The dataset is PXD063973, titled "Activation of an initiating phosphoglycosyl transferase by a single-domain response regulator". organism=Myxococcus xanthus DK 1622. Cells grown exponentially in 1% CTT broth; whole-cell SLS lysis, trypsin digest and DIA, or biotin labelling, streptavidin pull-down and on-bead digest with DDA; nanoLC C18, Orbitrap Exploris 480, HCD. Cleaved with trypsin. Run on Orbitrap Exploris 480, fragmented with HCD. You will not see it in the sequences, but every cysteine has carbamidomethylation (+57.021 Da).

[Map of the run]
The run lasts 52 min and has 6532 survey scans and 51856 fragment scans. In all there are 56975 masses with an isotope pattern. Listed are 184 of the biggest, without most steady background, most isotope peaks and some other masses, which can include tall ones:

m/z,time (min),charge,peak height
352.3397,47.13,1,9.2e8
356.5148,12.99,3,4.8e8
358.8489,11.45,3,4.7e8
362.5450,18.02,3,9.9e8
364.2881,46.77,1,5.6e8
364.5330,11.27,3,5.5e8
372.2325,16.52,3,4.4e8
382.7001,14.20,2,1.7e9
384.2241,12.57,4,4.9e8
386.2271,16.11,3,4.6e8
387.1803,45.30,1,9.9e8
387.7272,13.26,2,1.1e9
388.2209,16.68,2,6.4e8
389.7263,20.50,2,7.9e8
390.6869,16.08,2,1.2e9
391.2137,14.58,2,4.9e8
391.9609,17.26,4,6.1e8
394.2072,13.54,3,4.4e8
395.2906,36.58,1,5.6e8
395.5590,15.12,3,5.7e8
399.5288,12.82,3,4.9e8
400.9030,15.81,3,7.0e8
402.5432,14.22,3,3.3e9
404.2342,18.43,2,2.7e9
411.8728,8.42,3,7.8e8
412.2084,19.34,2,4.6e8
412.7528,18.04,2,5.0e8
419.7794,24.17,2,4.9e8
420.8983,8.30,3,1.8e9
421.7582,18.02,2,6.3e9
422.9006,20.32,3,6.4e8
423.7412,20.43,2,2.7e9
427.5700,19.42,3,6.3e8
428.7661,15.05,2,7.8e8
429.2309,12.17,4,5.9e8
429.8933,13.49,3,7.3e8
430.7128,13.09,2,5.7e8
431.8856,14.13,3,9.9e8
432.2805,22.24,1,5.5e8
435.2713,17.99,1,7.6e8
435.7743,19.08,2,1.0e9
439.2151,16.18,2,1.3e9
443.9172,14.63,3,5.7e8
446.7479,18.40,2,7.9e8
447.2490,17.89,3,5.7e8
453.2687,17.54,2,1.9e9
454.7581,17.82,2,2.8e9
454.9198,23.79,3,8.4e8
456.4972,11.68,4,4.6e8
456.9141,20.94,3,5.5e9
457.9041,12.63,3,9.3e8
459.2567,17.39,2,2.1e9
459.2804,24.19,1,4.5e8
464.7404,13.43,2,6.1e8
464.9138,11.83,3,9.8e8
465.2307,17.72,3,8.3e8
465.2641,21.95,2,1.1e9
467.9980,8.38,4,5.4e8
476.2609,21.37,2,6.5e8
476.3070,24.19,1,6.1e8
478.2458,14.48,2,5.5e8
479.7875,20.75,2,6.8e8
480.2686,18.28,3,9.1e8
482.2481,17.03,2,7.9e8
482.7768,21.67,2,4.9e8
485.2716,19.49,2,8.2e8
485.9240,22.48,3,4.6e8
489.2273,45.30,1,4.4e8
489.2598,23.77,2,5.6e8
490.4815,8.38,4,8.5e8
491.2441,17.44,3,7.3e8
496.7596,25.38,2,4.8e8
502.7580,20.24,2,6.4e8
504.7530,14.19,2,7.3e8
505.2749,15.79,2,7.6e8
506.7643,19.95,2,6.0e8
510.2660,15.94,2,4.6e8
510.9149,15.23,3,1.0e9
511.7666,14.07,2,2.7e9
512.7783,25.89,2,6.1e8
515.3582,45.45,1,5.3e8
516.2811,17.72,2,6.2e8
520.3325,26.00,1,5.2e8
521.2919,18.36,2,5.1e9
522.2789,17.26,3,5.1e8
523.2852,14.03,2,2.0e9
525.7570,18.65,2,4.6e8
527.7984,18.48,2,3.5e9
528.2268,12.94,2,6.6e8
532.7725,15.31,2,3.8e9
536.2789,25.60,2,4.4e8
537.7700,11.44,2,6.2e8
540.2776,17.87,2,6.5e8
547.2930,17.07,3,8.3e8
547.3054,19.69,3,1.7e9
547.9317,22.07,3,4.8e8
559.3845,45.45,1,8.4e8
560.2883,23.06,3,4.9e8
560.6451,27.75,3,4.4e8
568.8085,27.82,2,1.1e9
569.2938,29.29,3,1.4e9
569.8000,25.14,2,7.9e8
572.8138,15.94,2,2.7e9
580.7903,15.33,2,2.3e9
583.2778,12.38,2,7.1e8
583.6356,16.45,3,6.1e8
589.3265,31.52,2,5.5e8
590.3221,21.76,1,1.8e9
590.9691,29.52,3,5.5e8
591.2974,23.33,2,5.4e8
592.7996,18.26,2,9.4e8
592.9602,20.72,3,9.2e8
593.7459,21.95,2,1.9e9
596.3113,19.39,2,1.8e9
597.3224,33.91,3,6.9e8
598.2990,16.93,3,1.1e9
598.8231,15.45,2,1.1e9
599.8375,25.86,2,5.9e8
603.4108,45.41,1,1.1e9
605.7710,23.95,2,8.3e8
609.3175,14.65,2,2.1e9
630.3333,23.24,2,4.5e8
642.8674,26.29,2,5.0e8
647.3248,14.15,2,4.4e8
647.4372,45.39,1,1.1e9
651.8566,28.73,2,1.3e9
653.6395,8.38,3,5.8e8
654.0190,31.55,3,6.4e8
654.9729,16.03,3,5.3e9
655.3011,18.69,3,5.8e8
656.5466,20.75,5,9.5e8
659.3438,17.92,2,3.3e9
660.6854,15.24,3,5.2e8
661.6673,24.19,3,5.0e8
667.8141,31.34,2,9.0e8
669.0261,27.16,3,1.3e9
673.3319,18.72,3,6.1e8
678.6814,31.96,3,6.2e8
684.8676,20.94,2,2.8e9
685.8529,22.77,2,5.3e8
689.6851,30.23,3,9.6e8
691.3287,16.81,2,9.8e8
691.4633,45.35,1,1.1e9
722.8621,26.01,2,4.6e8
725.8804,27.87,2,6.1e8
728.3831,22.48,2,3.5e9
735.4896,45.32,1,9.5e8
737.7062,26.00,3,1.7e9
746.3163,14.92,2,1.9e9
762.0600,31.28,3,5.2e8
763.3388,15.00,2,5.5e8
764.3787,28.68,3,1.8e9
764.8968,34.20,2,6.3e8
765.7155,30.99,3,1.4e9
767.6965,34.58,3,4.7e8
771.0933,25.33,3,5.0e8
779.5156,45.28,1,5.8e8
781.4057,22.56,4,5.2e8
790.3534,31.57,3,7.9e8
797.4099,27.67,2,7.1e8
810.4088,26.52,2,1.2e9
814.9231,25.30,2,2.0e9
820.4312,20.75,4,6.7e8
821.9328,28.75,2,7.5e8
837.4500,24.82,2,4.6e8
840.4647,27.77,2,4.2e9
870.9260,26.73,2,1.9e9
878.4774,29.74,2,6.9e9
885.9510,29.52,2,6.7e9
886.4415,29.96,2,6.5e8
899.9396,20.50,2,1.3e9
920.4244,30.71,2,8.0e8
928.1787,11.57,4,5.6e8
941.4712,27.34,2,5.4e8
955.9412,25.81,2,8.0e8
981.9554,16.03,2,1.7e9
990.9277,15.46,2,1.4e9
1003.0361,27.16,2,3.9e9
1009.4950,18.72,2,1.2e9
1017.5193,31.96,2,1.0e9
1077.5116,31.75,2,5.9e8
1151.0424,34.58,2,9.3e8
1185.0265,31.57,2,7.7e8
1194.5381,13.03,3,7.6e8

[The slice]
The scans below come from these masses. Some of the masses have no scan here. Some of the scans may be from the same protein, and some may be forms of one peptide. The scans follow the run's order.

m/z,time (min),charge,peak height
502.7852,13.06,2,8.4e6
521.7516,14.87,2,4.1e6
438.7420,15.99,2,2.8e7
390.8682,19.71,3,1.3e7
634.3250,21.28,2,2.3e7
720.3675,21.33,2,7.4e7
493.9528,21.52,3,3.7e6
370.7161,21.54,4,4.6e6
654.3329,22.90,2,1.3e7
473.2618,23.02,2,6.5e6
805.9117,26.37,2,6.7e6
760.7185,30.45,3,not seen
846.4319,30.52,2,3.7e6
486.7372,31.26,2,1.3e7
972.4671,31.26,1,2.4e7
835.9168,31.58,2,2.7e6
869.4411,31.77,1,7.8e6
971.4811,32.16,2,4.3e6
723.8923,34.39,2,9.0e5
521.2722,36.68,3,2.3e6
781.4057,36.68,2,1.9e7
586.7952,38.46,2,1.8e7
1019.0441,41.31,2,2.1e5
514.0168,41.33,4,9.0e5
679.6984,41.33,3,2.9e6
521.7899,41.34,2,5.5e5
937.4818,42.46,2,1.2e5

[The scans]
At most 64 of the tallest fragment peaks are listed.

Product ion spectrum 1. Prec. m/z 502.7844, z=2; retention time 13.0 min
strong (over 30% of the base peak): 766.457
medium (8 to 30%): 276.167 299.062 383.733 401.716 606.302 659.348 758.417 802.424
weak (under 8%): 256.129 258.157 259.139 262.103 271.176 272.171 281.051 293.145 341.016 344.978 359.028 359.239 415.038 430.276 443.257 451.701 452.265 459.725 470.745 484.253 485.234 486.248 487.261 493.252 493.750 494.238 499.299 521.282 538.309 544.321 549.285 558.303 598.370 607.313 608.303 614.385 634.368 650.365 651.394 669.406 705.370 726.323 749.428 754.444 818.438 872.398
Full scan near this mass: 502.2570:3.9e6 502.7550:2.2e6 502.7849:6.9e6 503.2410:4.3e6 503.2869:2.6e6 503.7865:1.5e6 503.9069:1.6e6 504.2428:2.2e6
Interpretation: THPAVNRLP (confidence 0.99)
Ion assignments: 499.30: y4, 598.37: y5, 669.41: y6, 766.46: y7, 383.73: y7++, 452.27: y8++, 749.43: y7-NH3, 538.31: internal PAVNR, 651.39: internal PAVNRL

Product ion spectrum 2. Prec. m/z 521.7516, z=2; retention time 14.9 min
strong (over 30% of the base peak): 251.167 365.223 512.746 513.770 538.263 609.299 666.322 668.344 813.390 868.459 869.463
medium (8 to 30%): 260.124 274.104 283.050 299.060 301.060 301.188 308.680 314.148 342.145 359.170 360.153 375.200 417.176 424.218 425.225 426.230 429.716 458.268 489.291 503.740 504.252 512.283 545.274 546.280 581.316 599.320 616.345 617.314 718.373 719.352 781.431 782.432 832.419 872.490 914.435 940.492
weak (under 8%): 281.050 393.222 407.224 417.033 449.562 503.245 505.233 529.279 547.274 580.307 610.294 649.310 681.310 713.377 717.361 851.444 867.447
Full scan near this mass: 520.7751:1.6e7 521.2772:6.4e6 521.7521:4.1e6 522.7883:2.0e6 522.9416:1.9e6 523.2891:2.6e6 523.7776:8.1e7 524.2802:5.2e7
Interpretation: QTFGAYEAR (confidence 0.99)
Ion assignments: 375.20: y3, 538.26: y4, 609.30: y5, 666.32: y6, 813.39: y7, 914.44: y8, 359.17: b3-H2O, 360.15: b3-NH3, 417.18: b4-NH3, 512.75: prec-H2O++

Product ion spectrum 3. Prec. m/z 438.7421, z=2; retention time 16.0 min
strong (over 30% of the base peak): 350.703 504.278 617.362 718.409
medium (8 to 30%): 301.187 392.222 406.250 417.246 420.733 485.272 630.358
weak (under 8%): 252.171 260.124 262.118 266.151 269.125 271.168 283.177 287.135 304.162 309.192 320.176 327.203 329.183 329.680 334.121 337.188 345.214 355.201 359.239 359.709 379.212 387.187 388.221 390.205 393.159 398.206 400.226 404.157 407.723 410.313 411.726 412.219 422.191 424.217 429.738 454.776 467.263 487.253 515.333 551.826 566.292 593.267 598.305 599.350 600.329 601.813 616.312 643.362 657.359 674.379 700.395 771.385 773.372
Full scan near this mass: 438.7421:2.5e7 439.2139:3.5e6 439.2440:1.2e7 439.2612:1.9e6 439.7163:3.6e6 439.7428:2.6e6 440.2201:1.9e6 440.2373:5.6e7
Interpretation: GTTLSLER (confidence 0.99)
Ion assignments: 304.16: y2, 417.25: y3, 504.28: y4, 617.36: y5, 718.41: y6, 359.71: y6++, 260.12: b3, 287.14: y2-NH3, 487.25: y4-NH3, 599.35: y5-H2O, 700.40: y6-H2O, 350.70: y6-H2O++, 355.20: b4-H2O, 429.74: prec-H2O++
Likely interfering peptide: NFMPSPGK, charge 2, m/z 439.21; its peaks: 262.12: b2, 301.19: y3, 388.22: y4, 393.16: b3, 485.27: y5, 616.31: y6

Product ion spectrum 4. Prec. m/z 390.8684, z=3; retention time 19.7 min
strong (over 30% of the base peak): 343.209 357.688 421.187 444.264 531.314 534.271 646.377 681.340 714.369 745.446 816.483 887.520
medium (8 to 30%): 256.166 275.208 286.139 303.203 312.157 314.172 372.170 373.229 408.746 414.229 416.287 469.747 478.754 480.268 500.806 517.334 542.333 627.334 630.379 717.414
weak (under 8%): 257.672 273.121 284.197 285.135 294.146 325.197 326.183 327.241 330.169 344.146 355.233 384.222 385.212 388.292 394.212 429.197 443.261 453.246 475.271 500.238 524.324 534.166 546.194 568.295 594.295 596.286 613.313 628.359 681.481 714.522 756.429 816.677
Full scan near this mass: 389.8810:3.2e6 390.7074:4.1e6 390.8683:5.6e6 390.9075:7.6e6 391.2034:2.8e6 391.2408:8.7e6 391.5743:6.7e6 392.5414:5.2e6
Interpretation: DVEISFHPAR (confidence 0.99)
Ion assignments: 343.21: y3, 480.27: y4, 627.33: y5, 314.17: y5++, 714.37: y6, 357.69: y6++, 414.23: y7++, 478.75: y8++, 344.15: b3, 325.20: y3-H2O, 326.18: y3-NH3, 469.75: y8-H2O++, 312.16: internal EIS-H2O, 330.17: internal EIS, 372.17: internal SFH

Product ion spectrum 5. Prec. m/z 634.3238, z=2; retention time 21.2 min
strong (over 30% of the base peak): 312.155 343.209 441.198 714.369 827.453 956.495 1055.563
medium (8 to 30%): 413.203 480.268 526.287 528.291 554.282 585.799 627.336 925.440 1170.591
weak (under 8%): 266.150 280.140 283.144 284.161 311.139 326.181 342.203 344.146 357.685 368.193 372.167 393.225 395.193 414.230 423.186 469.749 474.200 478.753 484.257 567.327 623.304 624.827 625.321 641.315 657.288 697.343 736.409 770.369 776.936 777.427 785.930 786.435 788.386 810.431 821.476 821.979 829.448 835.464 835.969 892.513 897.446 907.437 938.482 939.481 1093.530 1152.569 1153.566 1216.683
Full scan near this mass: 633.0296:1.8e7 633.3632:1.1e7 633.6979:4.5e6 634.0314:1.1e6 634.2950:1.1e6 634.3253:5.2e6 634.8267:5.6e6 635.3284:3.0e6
Relative to scan 4, the neutral mass is about 97.05 Da heavier. The peaks in common include that scan's y3, y4, y5, y6, y6++, y7++ and y8++. Moved by the same mass: scan 4's b3 to 441.20 (b4 here).
Interpretation: PDVEISFHPAR (confidence 0.99)
Ion assignments: 343.21: y3, 480.27: y4, 627.34: y5, 714.37: y6, 357.69: y6++, 827.45: y7, 414.23: y7++, 956.50: y8, 478.75: y8++, 1055.56: y9, 1170.59: y10, 585.80: y10++, 312.16: b3, 441.20: b4, 554.28: b5, 641.32: b6, 788.39: b7, 925.44: b8, 1093.53: b10, 326.18: y3-NH3, 697.34: y6-NH3, 810.43: y7-NH3, 938.48: y8-H2O, 469.75: y8-H2O++, 1153.57: y10-NH3, 423.19: b4-H2O, 623.30: b6-H2O, 770.37: b7-H2O, 907.44: b8-H2O, 284.16: a3, 413.20: a4, 526.29: a5, 897.45: a8, 625.32: prec-H2O++, 342.20: internal VEI, 344.15: internal DVE, 372.17: internal SFH, 939.48: y8-H2O 13C

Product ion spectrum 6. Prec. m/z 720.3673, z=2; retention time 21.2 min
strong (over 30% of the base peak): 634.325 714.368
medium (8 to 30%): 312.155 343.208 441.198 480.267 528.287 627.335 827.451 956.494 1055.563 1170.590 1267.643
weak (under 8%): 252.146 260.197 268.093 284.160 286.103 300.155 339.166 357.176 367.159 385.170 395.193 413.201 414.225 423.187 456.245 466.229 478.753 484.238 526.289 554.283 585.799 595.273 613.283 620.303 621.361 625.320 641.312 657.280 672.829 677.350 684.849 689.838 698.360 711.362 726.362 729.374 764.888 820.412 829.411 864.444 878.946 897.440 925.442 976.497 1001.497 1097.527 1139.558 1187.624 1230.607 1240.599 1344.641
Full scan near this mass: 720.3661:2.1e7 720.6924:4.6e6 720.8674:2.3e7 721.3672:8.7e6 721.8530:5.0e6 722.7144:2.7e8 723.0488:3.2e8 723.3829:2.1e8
Compared with scan 5, this peptide measures about 172.09 Da heavier. Shared peaks include scan 5's y6, y7, y7++, y8, y8++, y9, y10 and y10++. Shifted by that mass: scan 5's b3 to 484.24 (b5 here), b4 to 613.28 (b6 here), b5 to 726.36 (b7 here), b8 to 1097.53 (b10 here).
Interpretation: ATPDVEISFHPAR (confidence 0.99)
Ion assignments: 343.21: y3, 480.27: y4, 627.34: y5, 714.37: y6, 827.45: y7, 414.23: y7++, 956.49: y8, 478.75: y8++, 1055.56: y9, 528.29: y9++, 1170.59: y10, 585.80: y10++, 1267.64: y11, 634.33: y11++, 684.85: y12++, 385.17: b4, 484.24: b5, 613.28: b6, 726.36: b7, 1097.53: b10, 625.32: y11-H2O++, 367.16: b4-H2O, 466.23: b5-H2O, 595.27: b6-H2O, 357.18: a4, 456.25: a5, 711.36: prec-H2O++, 312.16: internal PDV, 413.20: internal TPDV, 441.20: internal PDVE, 554.28: internal PDVEI, 641.31: internal PDVEIS
Likely interfering peptide: SLTYGELSTEVNK, charge 2, m/z 720.86; its peaks: 677.35: y6, 976.50: y9, 1139.56: y10, 1240.60: y11

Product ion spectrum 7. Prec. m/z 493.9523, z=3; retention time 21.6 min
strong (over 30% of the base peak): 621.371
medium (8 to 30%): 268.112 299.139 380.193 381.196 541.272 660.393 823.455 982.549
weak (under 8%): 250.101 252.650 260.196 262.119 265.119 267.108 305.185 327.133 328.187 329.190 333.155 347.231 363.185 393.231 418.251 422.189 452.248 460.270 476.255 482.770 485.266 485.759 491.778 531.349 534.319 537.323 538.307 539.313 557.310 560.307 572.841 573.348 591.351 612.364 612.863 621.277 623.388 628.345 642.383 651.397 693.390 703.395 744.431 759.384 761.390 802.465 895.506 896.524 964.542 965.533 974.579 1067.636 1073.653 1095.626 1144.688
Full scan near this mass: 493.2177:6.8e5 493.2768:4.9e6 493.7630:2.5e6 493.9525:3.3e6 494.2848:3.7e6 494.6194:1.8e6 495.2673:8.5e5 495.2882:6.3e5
Against scan 1, this peptide measures about 475.28 Da heavier. Moved by the same mass, divided by the ion's charge: scan 1's y4 to 974.58 (y8 here), y5 to 1073.65 (y9 here), y6 to 1144.69 (y10 here), y7++ to 621.37 (y11++ here).
Interpretation: THPAVNRLPFSLK (confidence 0.99)
Ion assignments: 260.20: y2, 347.23: y3, 591.35: y5, 974.58: y8, 1073.65: y9, 537.32: y9++, 1144.69: y10, 572.84: y10++, 621.37: y11++, 460.27: y12+++, 573.35: y5-H2O, 612.36: y11-H2O++, 612.86: y11-NH3++, 759.38: b7-NH3, 380.19: b7-NH3++, 485.27: b9-NH3++, 538.31: internal PAVNR, 651.40: internal PAVNRL
Likely interfering peptide: YYELLSAK, charge 2, m/z 493.76; its peaks: 305.19: y3, 327.13: b2, 531.35: y5, 660.39: y6, 823.46: y7

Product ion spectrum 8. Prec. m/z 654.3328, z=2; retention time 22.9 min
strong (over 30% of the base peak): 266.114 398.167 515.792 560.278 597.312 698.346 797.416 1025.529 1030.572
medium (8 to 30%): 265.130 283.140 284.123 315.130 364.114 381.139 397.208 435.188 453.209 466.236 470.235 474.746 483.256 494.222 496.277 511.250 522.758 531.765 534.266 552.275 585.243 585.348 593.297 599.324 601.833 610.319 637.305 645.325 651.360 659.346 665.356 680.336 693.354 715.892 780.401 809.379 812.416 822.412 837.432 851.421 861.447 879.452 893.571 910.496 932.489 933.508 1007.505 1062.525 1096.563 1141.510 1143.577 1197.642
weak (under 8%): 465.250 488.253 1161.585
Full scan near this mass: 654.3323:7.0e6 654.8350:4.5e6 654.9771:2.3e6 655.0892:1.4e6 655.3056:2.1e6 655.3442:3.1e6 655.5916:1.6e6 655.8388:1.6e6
Interpretation: NPADLVIDHSVQ (confidence 0.99)
Ion assignments: 470.24: y4, 698.35: y6, 797.42: y7, 910.50: y8, 1025.53: y9, 1096.56: y10, 597.31: y11++, 283.14: b3, 398.17: b4, 511.25: b5, 610.32: b6, 488.25: b9++, 1062.53: b10, 531.77: b10++, 1161.59: b11, 453.21: y4-NH3, 680.34: y6-H2O, 1007.51: y9-H2O, 265.13: b3-H2O, 266.11: b3-NH3, 381.14: b4-NH3, 494.22: b5-NH3, 593.30: b6-NH3, 522.76: b10-H2O++, 1143.58: b11-H2O, 483.26: a5, 645.33: prec-H2O++, 284.12: internal PAD, 397.21: internal PADL, 496.28: internal PADLV

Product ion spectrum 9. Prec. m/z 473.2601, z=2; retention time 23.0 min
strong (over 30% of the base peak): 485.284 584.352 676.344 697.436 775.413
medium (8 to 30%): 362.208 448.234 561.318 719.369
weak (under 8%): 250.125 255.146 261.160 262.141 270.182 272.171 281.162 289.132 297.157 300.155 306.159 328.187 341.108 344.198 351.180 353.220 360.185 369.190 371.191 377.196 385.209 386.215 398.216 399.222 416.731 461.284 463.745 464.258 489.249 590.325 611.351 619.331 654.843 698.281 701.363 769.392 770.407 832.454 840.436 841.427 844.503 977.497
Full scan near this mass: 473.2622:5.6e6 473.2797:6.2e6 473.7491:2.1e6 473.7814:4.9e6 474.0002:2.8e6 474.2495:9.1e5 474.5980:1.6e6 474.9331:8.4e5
Interpretation: AVVDLAAMR (confidence 0.90)
Ion assignments: 306.16: y2, 377.20: y3, 448.23: y4, 561.32: y5, 281.16: y5++, 676.34: y6, 775.41: y7, 270.18: b3, 385.21: b4, 289.13: y2-NH3, 464.26: prec-H2O++, 300.16: internal DLA, 328.19: internal VDL, 371.19: internal DLAA, 399.22: internal VDLA

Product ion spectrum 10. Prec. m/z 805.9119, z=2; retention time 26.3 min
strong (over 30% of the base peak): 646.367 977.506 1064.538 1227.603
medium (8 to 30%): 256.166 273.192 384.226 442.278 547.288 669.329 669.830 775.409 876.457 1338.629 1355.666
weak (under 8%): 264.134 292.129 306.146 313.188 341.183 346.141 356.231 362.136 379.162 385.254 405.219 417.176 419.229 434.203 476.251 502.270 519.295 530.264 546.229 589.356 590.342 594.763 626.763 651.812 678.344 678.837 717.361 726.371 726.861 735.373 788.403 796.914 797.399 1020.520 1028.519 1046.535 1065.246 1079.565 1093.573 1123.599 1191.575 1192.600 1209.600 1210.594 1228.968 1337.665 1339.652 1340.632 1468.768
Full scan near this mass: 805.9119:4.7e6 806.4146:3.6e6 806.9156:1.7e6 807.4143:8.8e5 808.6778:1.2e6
Interpretation: AALQYSTTEGFGPLR (confidence 0.99)
Ion assignments: 385.25: y3, 442.28: y4, 646.37: y6, 775.41: y7, 876.46: y8, 977.51: y9, 1064.54: y10, 1227.60: y11, 1355.67: y12, 256.17: b3, 384.23: b4, 547.29: b5, 735.37: b7, 1046.54: y10-H2O, 1209.60: y11-H2O, 1337.67: y12-H2O, 1338.63: y12-NH3, 669.33: y12-H2O++, 669.83: y12-NH3++, 726.37: y13-NH3++, 530.26: b5-NH3, 717.36: b7-H2O, 356.23: a4, 519.30: a5, 796.91: prec-H2O++, 797.40: prec-NH3++, 264.13: internal QY-CO, 292.13: internal QY, 313.19: internal ALQ, 379.16: internal QYS, 476.25: internal ALQY, 1210.59: y11-H2O 13C

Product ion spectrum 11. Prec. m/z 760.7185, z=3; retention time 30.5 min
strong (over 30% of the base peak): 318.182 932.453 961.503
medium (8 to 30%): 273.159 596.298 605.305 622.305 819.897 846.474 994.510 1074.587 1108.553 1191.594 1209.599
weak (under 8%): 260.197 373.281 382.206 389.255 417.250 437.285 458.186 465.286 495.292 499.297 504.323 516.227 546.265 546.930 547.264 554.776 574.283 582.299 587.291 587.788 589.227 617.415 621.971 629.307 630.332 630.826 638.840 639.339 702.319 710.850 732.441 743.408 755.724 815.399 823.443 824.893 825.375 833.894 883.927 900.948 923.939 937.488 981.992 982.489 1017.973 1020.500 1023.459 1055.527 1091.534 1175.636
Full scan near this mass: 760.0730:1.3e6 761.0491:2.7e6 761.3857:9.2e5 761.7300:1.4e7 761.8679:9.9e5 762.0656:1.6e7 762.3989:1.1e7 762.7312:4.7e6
Interpretation: VAFVPGAPFYANNPRPEFMR (confidence 0.65); alternatively VAFVPGAPFFANNPRPEFM[+15.9949]R (confidence 0.20)
Ion assignments under the best match: 819.90: y13++, 883.93: y15++, 932.45: y16++, 981.99: y17++, 1055.53: y18++, 318.18: b3, 417.25: b4, 923.94: y16-NH3++, 389.26: a4, 982.49: y17++ 13C

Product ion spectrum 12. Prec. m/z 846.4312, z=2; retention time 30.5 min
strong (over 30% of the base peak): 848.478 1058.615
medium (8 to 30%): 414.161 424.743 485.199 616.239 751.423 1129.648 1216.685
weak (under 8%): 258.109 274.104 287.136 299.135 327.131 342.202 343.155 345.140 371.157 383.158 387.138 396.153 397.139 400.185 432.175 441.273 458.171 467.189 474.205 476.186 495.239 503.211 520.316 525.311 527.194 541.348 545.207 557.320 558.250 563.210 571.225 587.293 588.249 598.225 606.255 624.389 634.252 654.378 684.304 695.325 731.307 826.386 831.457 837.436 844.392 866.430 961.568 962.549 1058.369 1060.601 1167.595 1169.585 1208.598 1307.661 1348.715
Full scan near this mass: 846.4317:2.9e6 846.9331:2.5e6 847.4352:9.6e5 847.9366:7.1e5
Interpretation: SADAMSAPLPPPPVWR (confidence 0.99)
Ion assignments: 557.32: y4, 654.38: y5, 751.42: y6, 848.48: y7, 961.57: y8, 1058.62: y9, 1129.65: y10, 1216.69: y11, 274.10: b3, 345.14: b4, 476.19: b5, 563.21: b6, 634.25: b7, 731.31: b8, 844.39: b9, 831.46: y7-NH3, 327.13: b4-H2O, 458.17: b5-H2O, 545.21: b6-H2O, 616.24: b7-H2O, 826.39: b9-H2O, 606.26: a7, 837.44: prec-H2O++, 258.11: internal ADA

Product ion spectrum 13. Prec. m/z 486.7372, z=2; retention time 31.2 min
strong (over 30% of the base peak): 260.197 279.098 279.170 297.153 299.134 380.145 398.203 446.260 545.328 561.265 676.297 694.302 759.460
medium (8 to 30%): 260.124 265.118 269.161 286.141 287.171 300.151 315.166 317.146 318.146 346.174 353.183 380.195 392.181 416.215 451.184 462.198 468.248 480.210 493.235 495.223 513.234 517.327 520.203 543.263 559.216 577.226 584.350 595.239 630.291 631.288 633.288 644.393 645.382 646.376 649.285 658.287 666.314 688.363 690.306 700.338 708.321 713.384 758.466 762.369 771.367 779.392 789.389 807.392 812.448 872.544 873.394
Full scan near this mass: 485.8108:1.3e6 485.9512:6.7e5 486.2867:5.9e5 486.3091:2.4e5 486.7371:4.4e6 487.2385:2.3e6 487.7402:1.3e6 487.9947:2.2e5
Interpretation: VGSATYDLF (confidence 0.98)
Ion assignments: 279.17: y2, 873.39: y8, 315.17: b4, 416.22: b5, 694.30: b7, 807.39: b8, 297.15: b4-H2O, 398.20: b5-H2O, 561.27: b6-H2O, 676.30: b7-H2O, 789.39: b8-H2O, 287.17: a4, 779.39: a8, 260.12: internal SAT, 317.15: internal GSAT, 380.15: internal TYD, 392.18: internal YDL, 451.18: internal ATYD

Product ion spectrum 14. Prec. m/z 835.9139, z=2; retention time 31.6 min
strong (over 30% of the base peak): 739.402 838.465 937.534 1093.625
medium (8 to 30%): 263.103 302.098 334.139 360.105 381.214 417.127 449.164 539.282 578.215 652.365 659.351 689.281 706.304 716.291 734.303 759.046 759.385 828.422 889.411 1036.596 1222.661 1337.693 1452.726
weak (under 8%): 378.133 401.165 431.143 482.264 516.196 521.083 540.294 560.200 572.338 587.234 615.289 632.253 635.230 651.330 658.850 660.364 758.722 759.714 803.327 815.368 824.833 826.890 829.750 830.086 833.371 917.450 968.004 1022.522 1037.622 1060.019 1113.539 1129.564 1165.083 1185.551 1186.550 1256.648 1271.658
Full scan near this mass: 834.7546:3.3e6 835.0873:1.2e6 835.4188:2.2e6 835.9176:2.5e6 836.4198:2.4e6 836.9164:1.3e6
Interpretation: AFDDEGVVVSLGTFSK (confidence 0.99)
Ion assignments: 381.21: y3, 482.26: y4, 539.28: y5, 652.37: y6, 739.40: y7, 838.47: y8, 937.53: y9, 1036.60: y10, 1093.63: y11, 1222.66: y12, 1337.69: y13, 1452.73: y14, 334.14: b3, 449.16: b4, 578.22: b5, 635.23: b6, 734.30: b7, 833.37: b8, 560.20: b5-H2O, 716.29: b7-H2O, 815.37: b8-H2O, 706.30: a7, 263.10: internal FD, 302.10: internal DEG, 360.11: internal DDE, 401.17: internal DEGV, 417.13: internal DDEG

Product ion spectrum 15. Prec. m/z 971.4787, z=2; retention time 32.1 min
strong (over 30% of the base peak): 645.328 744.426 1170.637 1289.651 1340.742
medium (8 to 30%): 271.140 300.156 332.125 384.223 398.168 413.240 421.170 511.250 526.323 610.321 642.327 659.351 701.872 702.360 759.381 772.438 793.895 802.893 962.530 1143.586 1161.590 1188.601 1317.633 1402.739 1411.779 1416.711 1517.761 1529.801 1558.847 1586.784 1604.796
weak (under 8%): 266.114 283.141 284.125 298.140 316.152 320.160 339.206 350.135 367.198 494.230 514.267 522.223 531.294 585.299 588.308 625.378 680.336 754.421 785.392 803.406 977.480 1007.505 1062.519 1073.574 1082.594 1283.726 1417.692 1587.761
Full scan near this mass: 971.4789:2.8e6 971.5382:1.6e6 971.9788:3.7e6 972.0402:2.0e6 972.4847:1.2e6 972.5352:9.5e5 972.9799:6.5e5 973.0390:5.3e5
Against scan 8, this peptide measures about 634.29 Da heavier. Shared peaks include that scan's b3, b4, b5, b6, b10 and b11.
Interpretation: NPADLVIDHSVQIDSFAT (confidence 0.99)
Ion assignments: 283.14: b3, 398.17: b4, 511.25: b5, 610.32: b6, 1062.52: b10, 1161.59: b11, 1289.65: b12, 645.33: b12++, 1402.74: b13, 701.87: b13++, 1517.76: b14, 759.38: b14++, 1604.80: b15, 802.89: b15++, 320.16: y3-H2O, 522.22: y5-H2O, 266.11: b3-NH3, 494.23: b5-NH3, 1143.59: b11-H2O, 1586.78: b15-H2O, 1587.76: b15-NH3, 793.90: b15-H2O++, 284.13: internal PAD, 298.14: internal IDS-H2O, 300.16: internal ADL, 316.15: internal IDS, 332.13: internal DSF-H2O, 350.14: internal DSF, 421.17: internal DSFA

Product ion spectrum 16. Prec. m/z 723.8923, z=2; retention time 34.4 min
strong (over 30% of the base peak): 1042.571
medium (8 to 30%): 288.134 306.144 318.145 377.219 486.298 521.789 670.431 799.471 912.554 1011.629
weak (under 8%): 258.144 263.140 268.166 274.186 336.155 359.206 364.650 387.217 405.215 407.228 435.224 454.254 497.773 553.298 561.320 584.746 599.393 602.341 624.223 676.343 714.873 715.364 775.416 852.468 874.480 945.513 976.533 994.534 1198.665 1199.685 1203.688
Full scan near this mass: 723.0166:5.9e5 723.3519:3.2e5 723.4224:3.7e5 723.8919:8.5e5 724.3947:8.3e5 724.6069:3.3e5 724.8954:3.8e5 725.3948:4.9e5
Against scan 9, this peptide measures about 501.26 Da heavier. Recurring here: that scan's y5, y6 and y7.
Interpretation: FTGVPAVVDLAAMR (confidence 0.99)
Ion assignments: 561.32: y5, 676.34: y6, 775.42: y7, 874.48: y8, 945.51: y9, 1042.57: y10, 521.79: y10++, 1198.67: y12, 306.14: b3, 405.22: b4, 288.13: b3-H2O, 377.22: a4, 258.14: internal TGV, 268.17: internal VPA

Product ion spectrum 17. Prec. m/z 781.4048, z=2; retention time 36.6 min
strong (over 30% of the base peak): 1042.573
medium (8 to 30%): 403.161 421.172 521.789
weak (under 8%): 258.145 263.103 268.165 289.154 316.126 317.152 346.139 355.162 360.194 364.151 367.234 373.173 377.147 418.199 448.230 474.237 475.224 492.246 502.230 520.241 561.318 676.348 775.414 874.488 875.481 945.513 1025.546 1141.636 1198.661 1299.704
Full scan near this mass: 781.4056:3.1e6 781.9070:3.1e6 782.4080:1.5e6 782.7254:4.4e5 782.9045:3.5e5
Relative to scan 16, the neutral mass is about 115.03 Da heavier. The peaks in common include that scan's y5, y6, y7, y8, y9, y10, y10++ and y12. Shifted by that mass: that scan's b3 to 421.17 (b4 here), b4 to 520.24 (b5 here).
Interpretation: DFTGVPAVVDLAAMR (confidence 0.99)
Ion assignments: 448.23: y4, 561.32: y5, 676.35: y6, 775.41: y7, 874.49: y8, 945.51: y9, 1042.57: y10, 521.79: y10++, 1141.64: y11, 1198.66: y12, 1299.70: y13, 263.10: b2, 364.15: b3, 421.17: b4, 520.24: b5, 1025.55: y10-NH3, 346.14: b3-H2O, 403.16: b4-H2O, 502.23: b5-H2O, 492.25: a5, 258.15: internal TGV, 268.17: internal VPA, 367.23: internal VPAV

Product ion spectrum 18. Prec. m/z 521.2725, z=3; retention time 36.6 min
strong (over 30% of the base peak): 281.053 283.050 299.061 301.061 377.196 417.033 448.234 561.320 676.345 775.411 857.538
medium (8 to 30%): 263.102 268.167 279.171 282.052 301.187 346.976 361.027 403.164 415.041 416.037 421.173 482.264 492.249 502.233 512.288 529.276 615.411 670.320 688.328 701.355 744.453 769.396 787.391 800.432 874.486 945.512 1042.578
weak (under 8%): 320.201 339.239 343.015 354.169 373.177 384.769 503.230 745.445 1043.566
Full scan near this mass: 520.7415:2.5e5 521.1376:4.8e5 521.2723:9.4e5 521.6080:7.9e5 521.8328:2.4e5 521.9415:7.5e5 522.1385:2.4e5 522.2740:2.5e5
Same neutral mass as scan 17, at another charge and at about the same time. The peaks in common include scan 17's b4, y4, y5, y6, y7, y8, y9 and y10.
Interpretation: DFTGVPAVVDLAAMR (confidence 0.99)
Ion assignments: 377.20: y3, 448.23: y4, 561.32: y5, 676.35: y6, 775.41: y7, 874.49: y8, 945.51: y9, 1042.58: y10, 263.10: b2, 421.17: b4, 688.33: b7, 787.39: b8, 403.16: b4-H2O, 502.23: b5-H2O, 670.32: b7-H2O, 769.40: b8-H2O, 268.17: internal VPA, 482.26: internal PAVVD

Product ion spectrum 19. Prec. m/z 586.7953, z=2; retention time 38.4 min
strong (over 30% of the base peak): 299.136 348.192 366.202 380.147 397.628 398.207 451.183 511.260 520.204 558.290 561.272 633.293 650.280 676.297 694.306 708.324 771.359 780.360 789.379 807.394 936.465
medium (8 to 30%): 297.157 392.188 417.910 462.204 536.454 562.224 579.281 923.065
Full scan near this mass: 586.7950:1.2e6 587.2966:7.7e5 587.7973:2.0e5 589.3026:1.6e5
Interpretation: VGSATYDLFSL (confidence 0.75)
Ion assignments: 366.20: y3, 579.28: b6, 694.31: b7, 807.39: b8, 348.19: y3-H2O, 297.16: b4-H2O, 398.21: b5-H2O, 561.27: b6-H2O, 676.30: b7-H2O, 789.38: b8-H2O, 380.15: internal TYD, 451.18: internal ATYD

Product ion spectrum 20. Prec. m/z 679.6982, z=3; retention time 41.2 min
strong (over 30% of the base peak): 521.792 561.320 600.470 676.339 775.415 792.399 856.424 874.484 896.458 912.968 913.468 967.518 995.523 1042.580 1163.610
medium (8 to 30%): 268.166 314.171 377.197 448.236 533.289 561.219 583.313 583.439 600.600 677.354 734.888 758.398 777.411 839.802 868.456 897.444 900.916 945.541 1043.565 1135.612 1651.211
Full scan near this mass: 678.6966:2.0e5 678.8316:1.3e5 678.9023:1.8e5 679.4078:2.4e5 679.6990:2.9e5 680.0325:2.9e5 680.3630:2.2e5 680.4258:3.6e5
Relative to scan 18, this peptide measures about 475.28 Da heavier. The peaks in common include scan 18's y3, y4, y5, y6, y7, y8 and y10. Moved by the same mass: scan 18's b4 to 896.46 (b8 here), b7 to 1163.61 (b11 here).
Interpretation: VLLQDFTGVPAVVDLAAMR plus a sodium ion in place of a proton (+21.982 Da), site not determined (confidence 0.90)
Ion assignments: 377.20: y3, 448.24: y4, 561.32: y5, 676.34: y6, 775.42: y7, 874.48: y8, 1042.58: y10, 521.79: y10++, 792.40: y15++, 856.42: y16++, 912.97: y17++, 896.46: b8, 995.52: b9, 1163.61: b11, 758.40: y7-NH3, 868.46: a8, 967.52: a9, 1135.61: a11, 268.17: internal VPA, 314.17: internal VVD, 913.47: y17++ 13C

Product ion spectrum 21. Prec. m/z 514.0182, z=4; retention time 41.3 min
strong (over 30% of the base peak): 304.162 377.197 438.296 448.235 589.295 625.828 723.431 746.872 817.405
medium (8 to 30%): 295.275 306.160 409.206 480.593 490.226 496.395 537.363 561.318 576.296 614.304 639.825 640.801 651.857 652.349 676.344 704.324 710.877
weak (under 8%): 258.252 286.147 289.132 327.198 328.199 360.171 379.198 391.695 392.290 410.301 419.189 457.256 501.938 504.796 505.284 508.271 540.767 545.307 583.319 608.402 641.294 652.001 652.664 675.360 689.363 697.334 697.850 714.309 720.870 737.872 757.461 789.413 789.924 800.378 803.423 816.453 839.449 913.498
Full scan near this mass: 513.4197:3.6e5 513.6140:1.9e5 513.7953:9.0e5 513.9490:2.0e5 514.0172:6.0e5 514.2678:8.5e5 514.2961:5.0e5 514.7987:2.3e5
Interpretation: VLLQDFTGVPAVVDLAAMR with a potassium ion in place of a proton (+37.956 Da); the site is not settled (confidence 0.40)
Ion assignments: 306.16: y2, 377.20: y3, 448.24: y4, 561.32: y5, 714.31: y6, 540.77: y10++, 800.38: y15++, 289.13: y2-NH3, 360.17: y3-NH3

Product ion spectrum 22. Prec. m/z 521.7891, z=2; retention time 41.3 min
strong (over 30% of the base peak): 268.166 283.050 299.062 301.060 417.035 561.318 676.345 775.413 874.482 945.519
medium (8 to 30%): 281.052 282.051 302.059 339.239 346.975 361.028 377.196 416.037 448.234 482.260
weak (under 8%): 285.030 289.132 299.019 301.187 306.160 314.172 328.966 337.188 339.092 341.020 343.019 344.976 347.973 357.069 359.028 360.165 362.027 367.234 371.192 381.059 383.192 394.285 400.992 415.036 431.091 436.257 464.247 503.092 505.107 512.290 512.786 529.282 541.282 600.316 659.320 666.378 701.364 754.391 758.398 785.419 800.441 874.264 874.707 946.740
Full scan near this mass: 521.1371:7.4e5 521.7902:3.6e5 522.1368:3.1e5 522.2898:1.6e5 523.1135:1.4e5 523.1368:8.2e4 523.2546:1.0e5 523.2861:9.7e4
Compared with scan 9, the neutral mass is about 97.06 Da heavier. Shared peaks include scan 9's y2, y3, y4, y5, y6 and y7. Shifted by that mass: that scan's b3 to 367.23 (b4 here), b4 to 482.26 (b5 here).
Interpretation: PAVVDLAAMR (confidence 0.99)
Ion assignments: 306.16: y2, 377.20: y3, 448.23: y4, 561.32: y5, 676.35: y6, 775.41: y7, 874.48: y8, 945.52: y9, 268.17: b3, 367.23: b4, 482.26: b5, 666.38: b7, 289.13: y2-NH3, 659.32: y6-NH3, 464.25: b5-H2O, 339.24: a4, 512.79: prec-H2O++, 314.17: internal VVD, 371.19: internal DLAA

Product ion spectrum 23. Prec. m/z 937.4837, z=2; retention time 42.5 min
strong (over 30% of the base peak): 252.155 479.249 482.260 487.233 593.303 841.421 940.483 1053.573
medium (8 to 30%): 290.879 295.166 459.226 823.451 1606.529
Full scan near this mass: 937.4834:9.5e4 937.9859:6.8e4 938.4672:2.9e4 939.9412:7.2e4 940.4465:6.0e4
Interpretation: VMLDPGDLVIVENPSYL (confidence 0.90)
Ion assignments: 295.17: y2, 479.25: y4, 593.30: y5, 459.23: b4, 841.42: b8, 940.48: b9, 1053.57: b10, 482.26: internal PGDLV

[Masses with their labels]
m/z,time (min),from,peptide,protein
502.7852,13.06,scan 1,THPAVNRLP,acnA
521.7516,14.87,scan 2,QTFGAYEAR,"Aminotransferase, class I and II family protein (Q1DFS9)"
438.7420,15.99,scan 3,GTTLSLER,"Aminotransferase, class I and II family protein (Q1DFS9)"
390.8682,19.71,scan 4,DVEISFHPAR,acnA
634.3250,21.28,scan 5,PDVEISFHPAR,acnA
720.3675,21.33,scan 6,ATPDVEISFHPAR,acnA
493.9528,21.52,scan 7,THPAVNRLPFSLK,acnA
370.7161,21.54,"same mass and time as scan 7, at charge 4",THPAVNRLPFSLK,acnA
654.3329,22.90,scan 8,NPADLVIDHSVQ,acnA
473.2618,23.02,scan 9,AVVDLAAMR,acnA
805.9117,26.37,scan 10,AALQYSTTEGFGPLR,"Aminotransferase, class I and II family protein (Q1DFS9)"
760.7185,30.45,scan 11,VAFVPGAPFYANNPRPEFMR (uncertain),"Aminotransferase, class I and II family protein (Q1DFS9), if the peptide is right"
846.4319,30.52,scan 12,SADAMSAPLPPPPVWR,"Aminotransferase, class I and II family protein (Q1DFS9)"
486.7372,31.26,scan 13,VGSATYDLF,acnA
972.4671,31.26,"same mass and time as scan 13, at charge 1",VGSATYDLF,acnA
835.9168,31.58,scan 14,AFDDEGVVVSLGTFSK,"Aminotransferase, class I and II family protein (Q1DFS9)"
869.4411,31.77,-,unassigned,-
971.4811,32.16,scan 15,NPADLVIDHSVQIDSFAT,acnA
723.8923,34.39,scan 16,FTGVPAVVDLAAMR,acnA
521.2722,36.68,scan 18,DFTGVPAVVDLAAMR,acnA
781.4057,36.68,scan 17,DFTGVPAVVDLAAMR,acnA
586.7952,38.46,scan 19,VGSATYDLFSL (uncertain),"acnA, if the peptide is right"
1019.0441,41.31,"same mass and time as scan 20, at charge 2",VLLQDFTGVPAVVDLAAMR + a sodium ion in place of a proton (+21.982 Da) (site open),acnA
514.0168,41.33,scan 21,"VLLQDFTGVPAVVDLAAMR, carrying a potassium ion in place of a proton (+37.956 Da) at an undetermined site (only a guess)","acnA, if the peptide is right"
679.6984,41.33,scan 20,"VLLQDFTGVPAVVDLAAMR plus a sodium ion in place of a proton (+21.982 Da), site not determined",acnA
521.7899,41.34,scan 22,PAVVDLAAMR,acnA
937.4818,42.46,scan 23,VMLDPGDLVIVENPSYL,"Aminotransferase, class I and II family protein (Q1DFS9)"

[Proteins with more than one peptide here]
- Scans 1, 4, 5, 6, 7, 8, 9, 13, 15, 16, 17, 18, 20 and 22: 13 peptides of Aconitate hydratase (acnA, Q1DCK3). These scans cover residues 13-21, 29-41, 71-102 and 119-136 of its 909 residues. Scans 19 and 21 may belong here too.
- Scans 2, 3, 10, 12, 14 and 23: 6 peptides of Aminotransferase, class I and II family protein (MXAN_0212, Q1DFS9). These scans cover residues 2-17, 74-88, 123-139, 143-151, 190-197 and 233-248 of its 406 residues. Scan 11 may belong here too.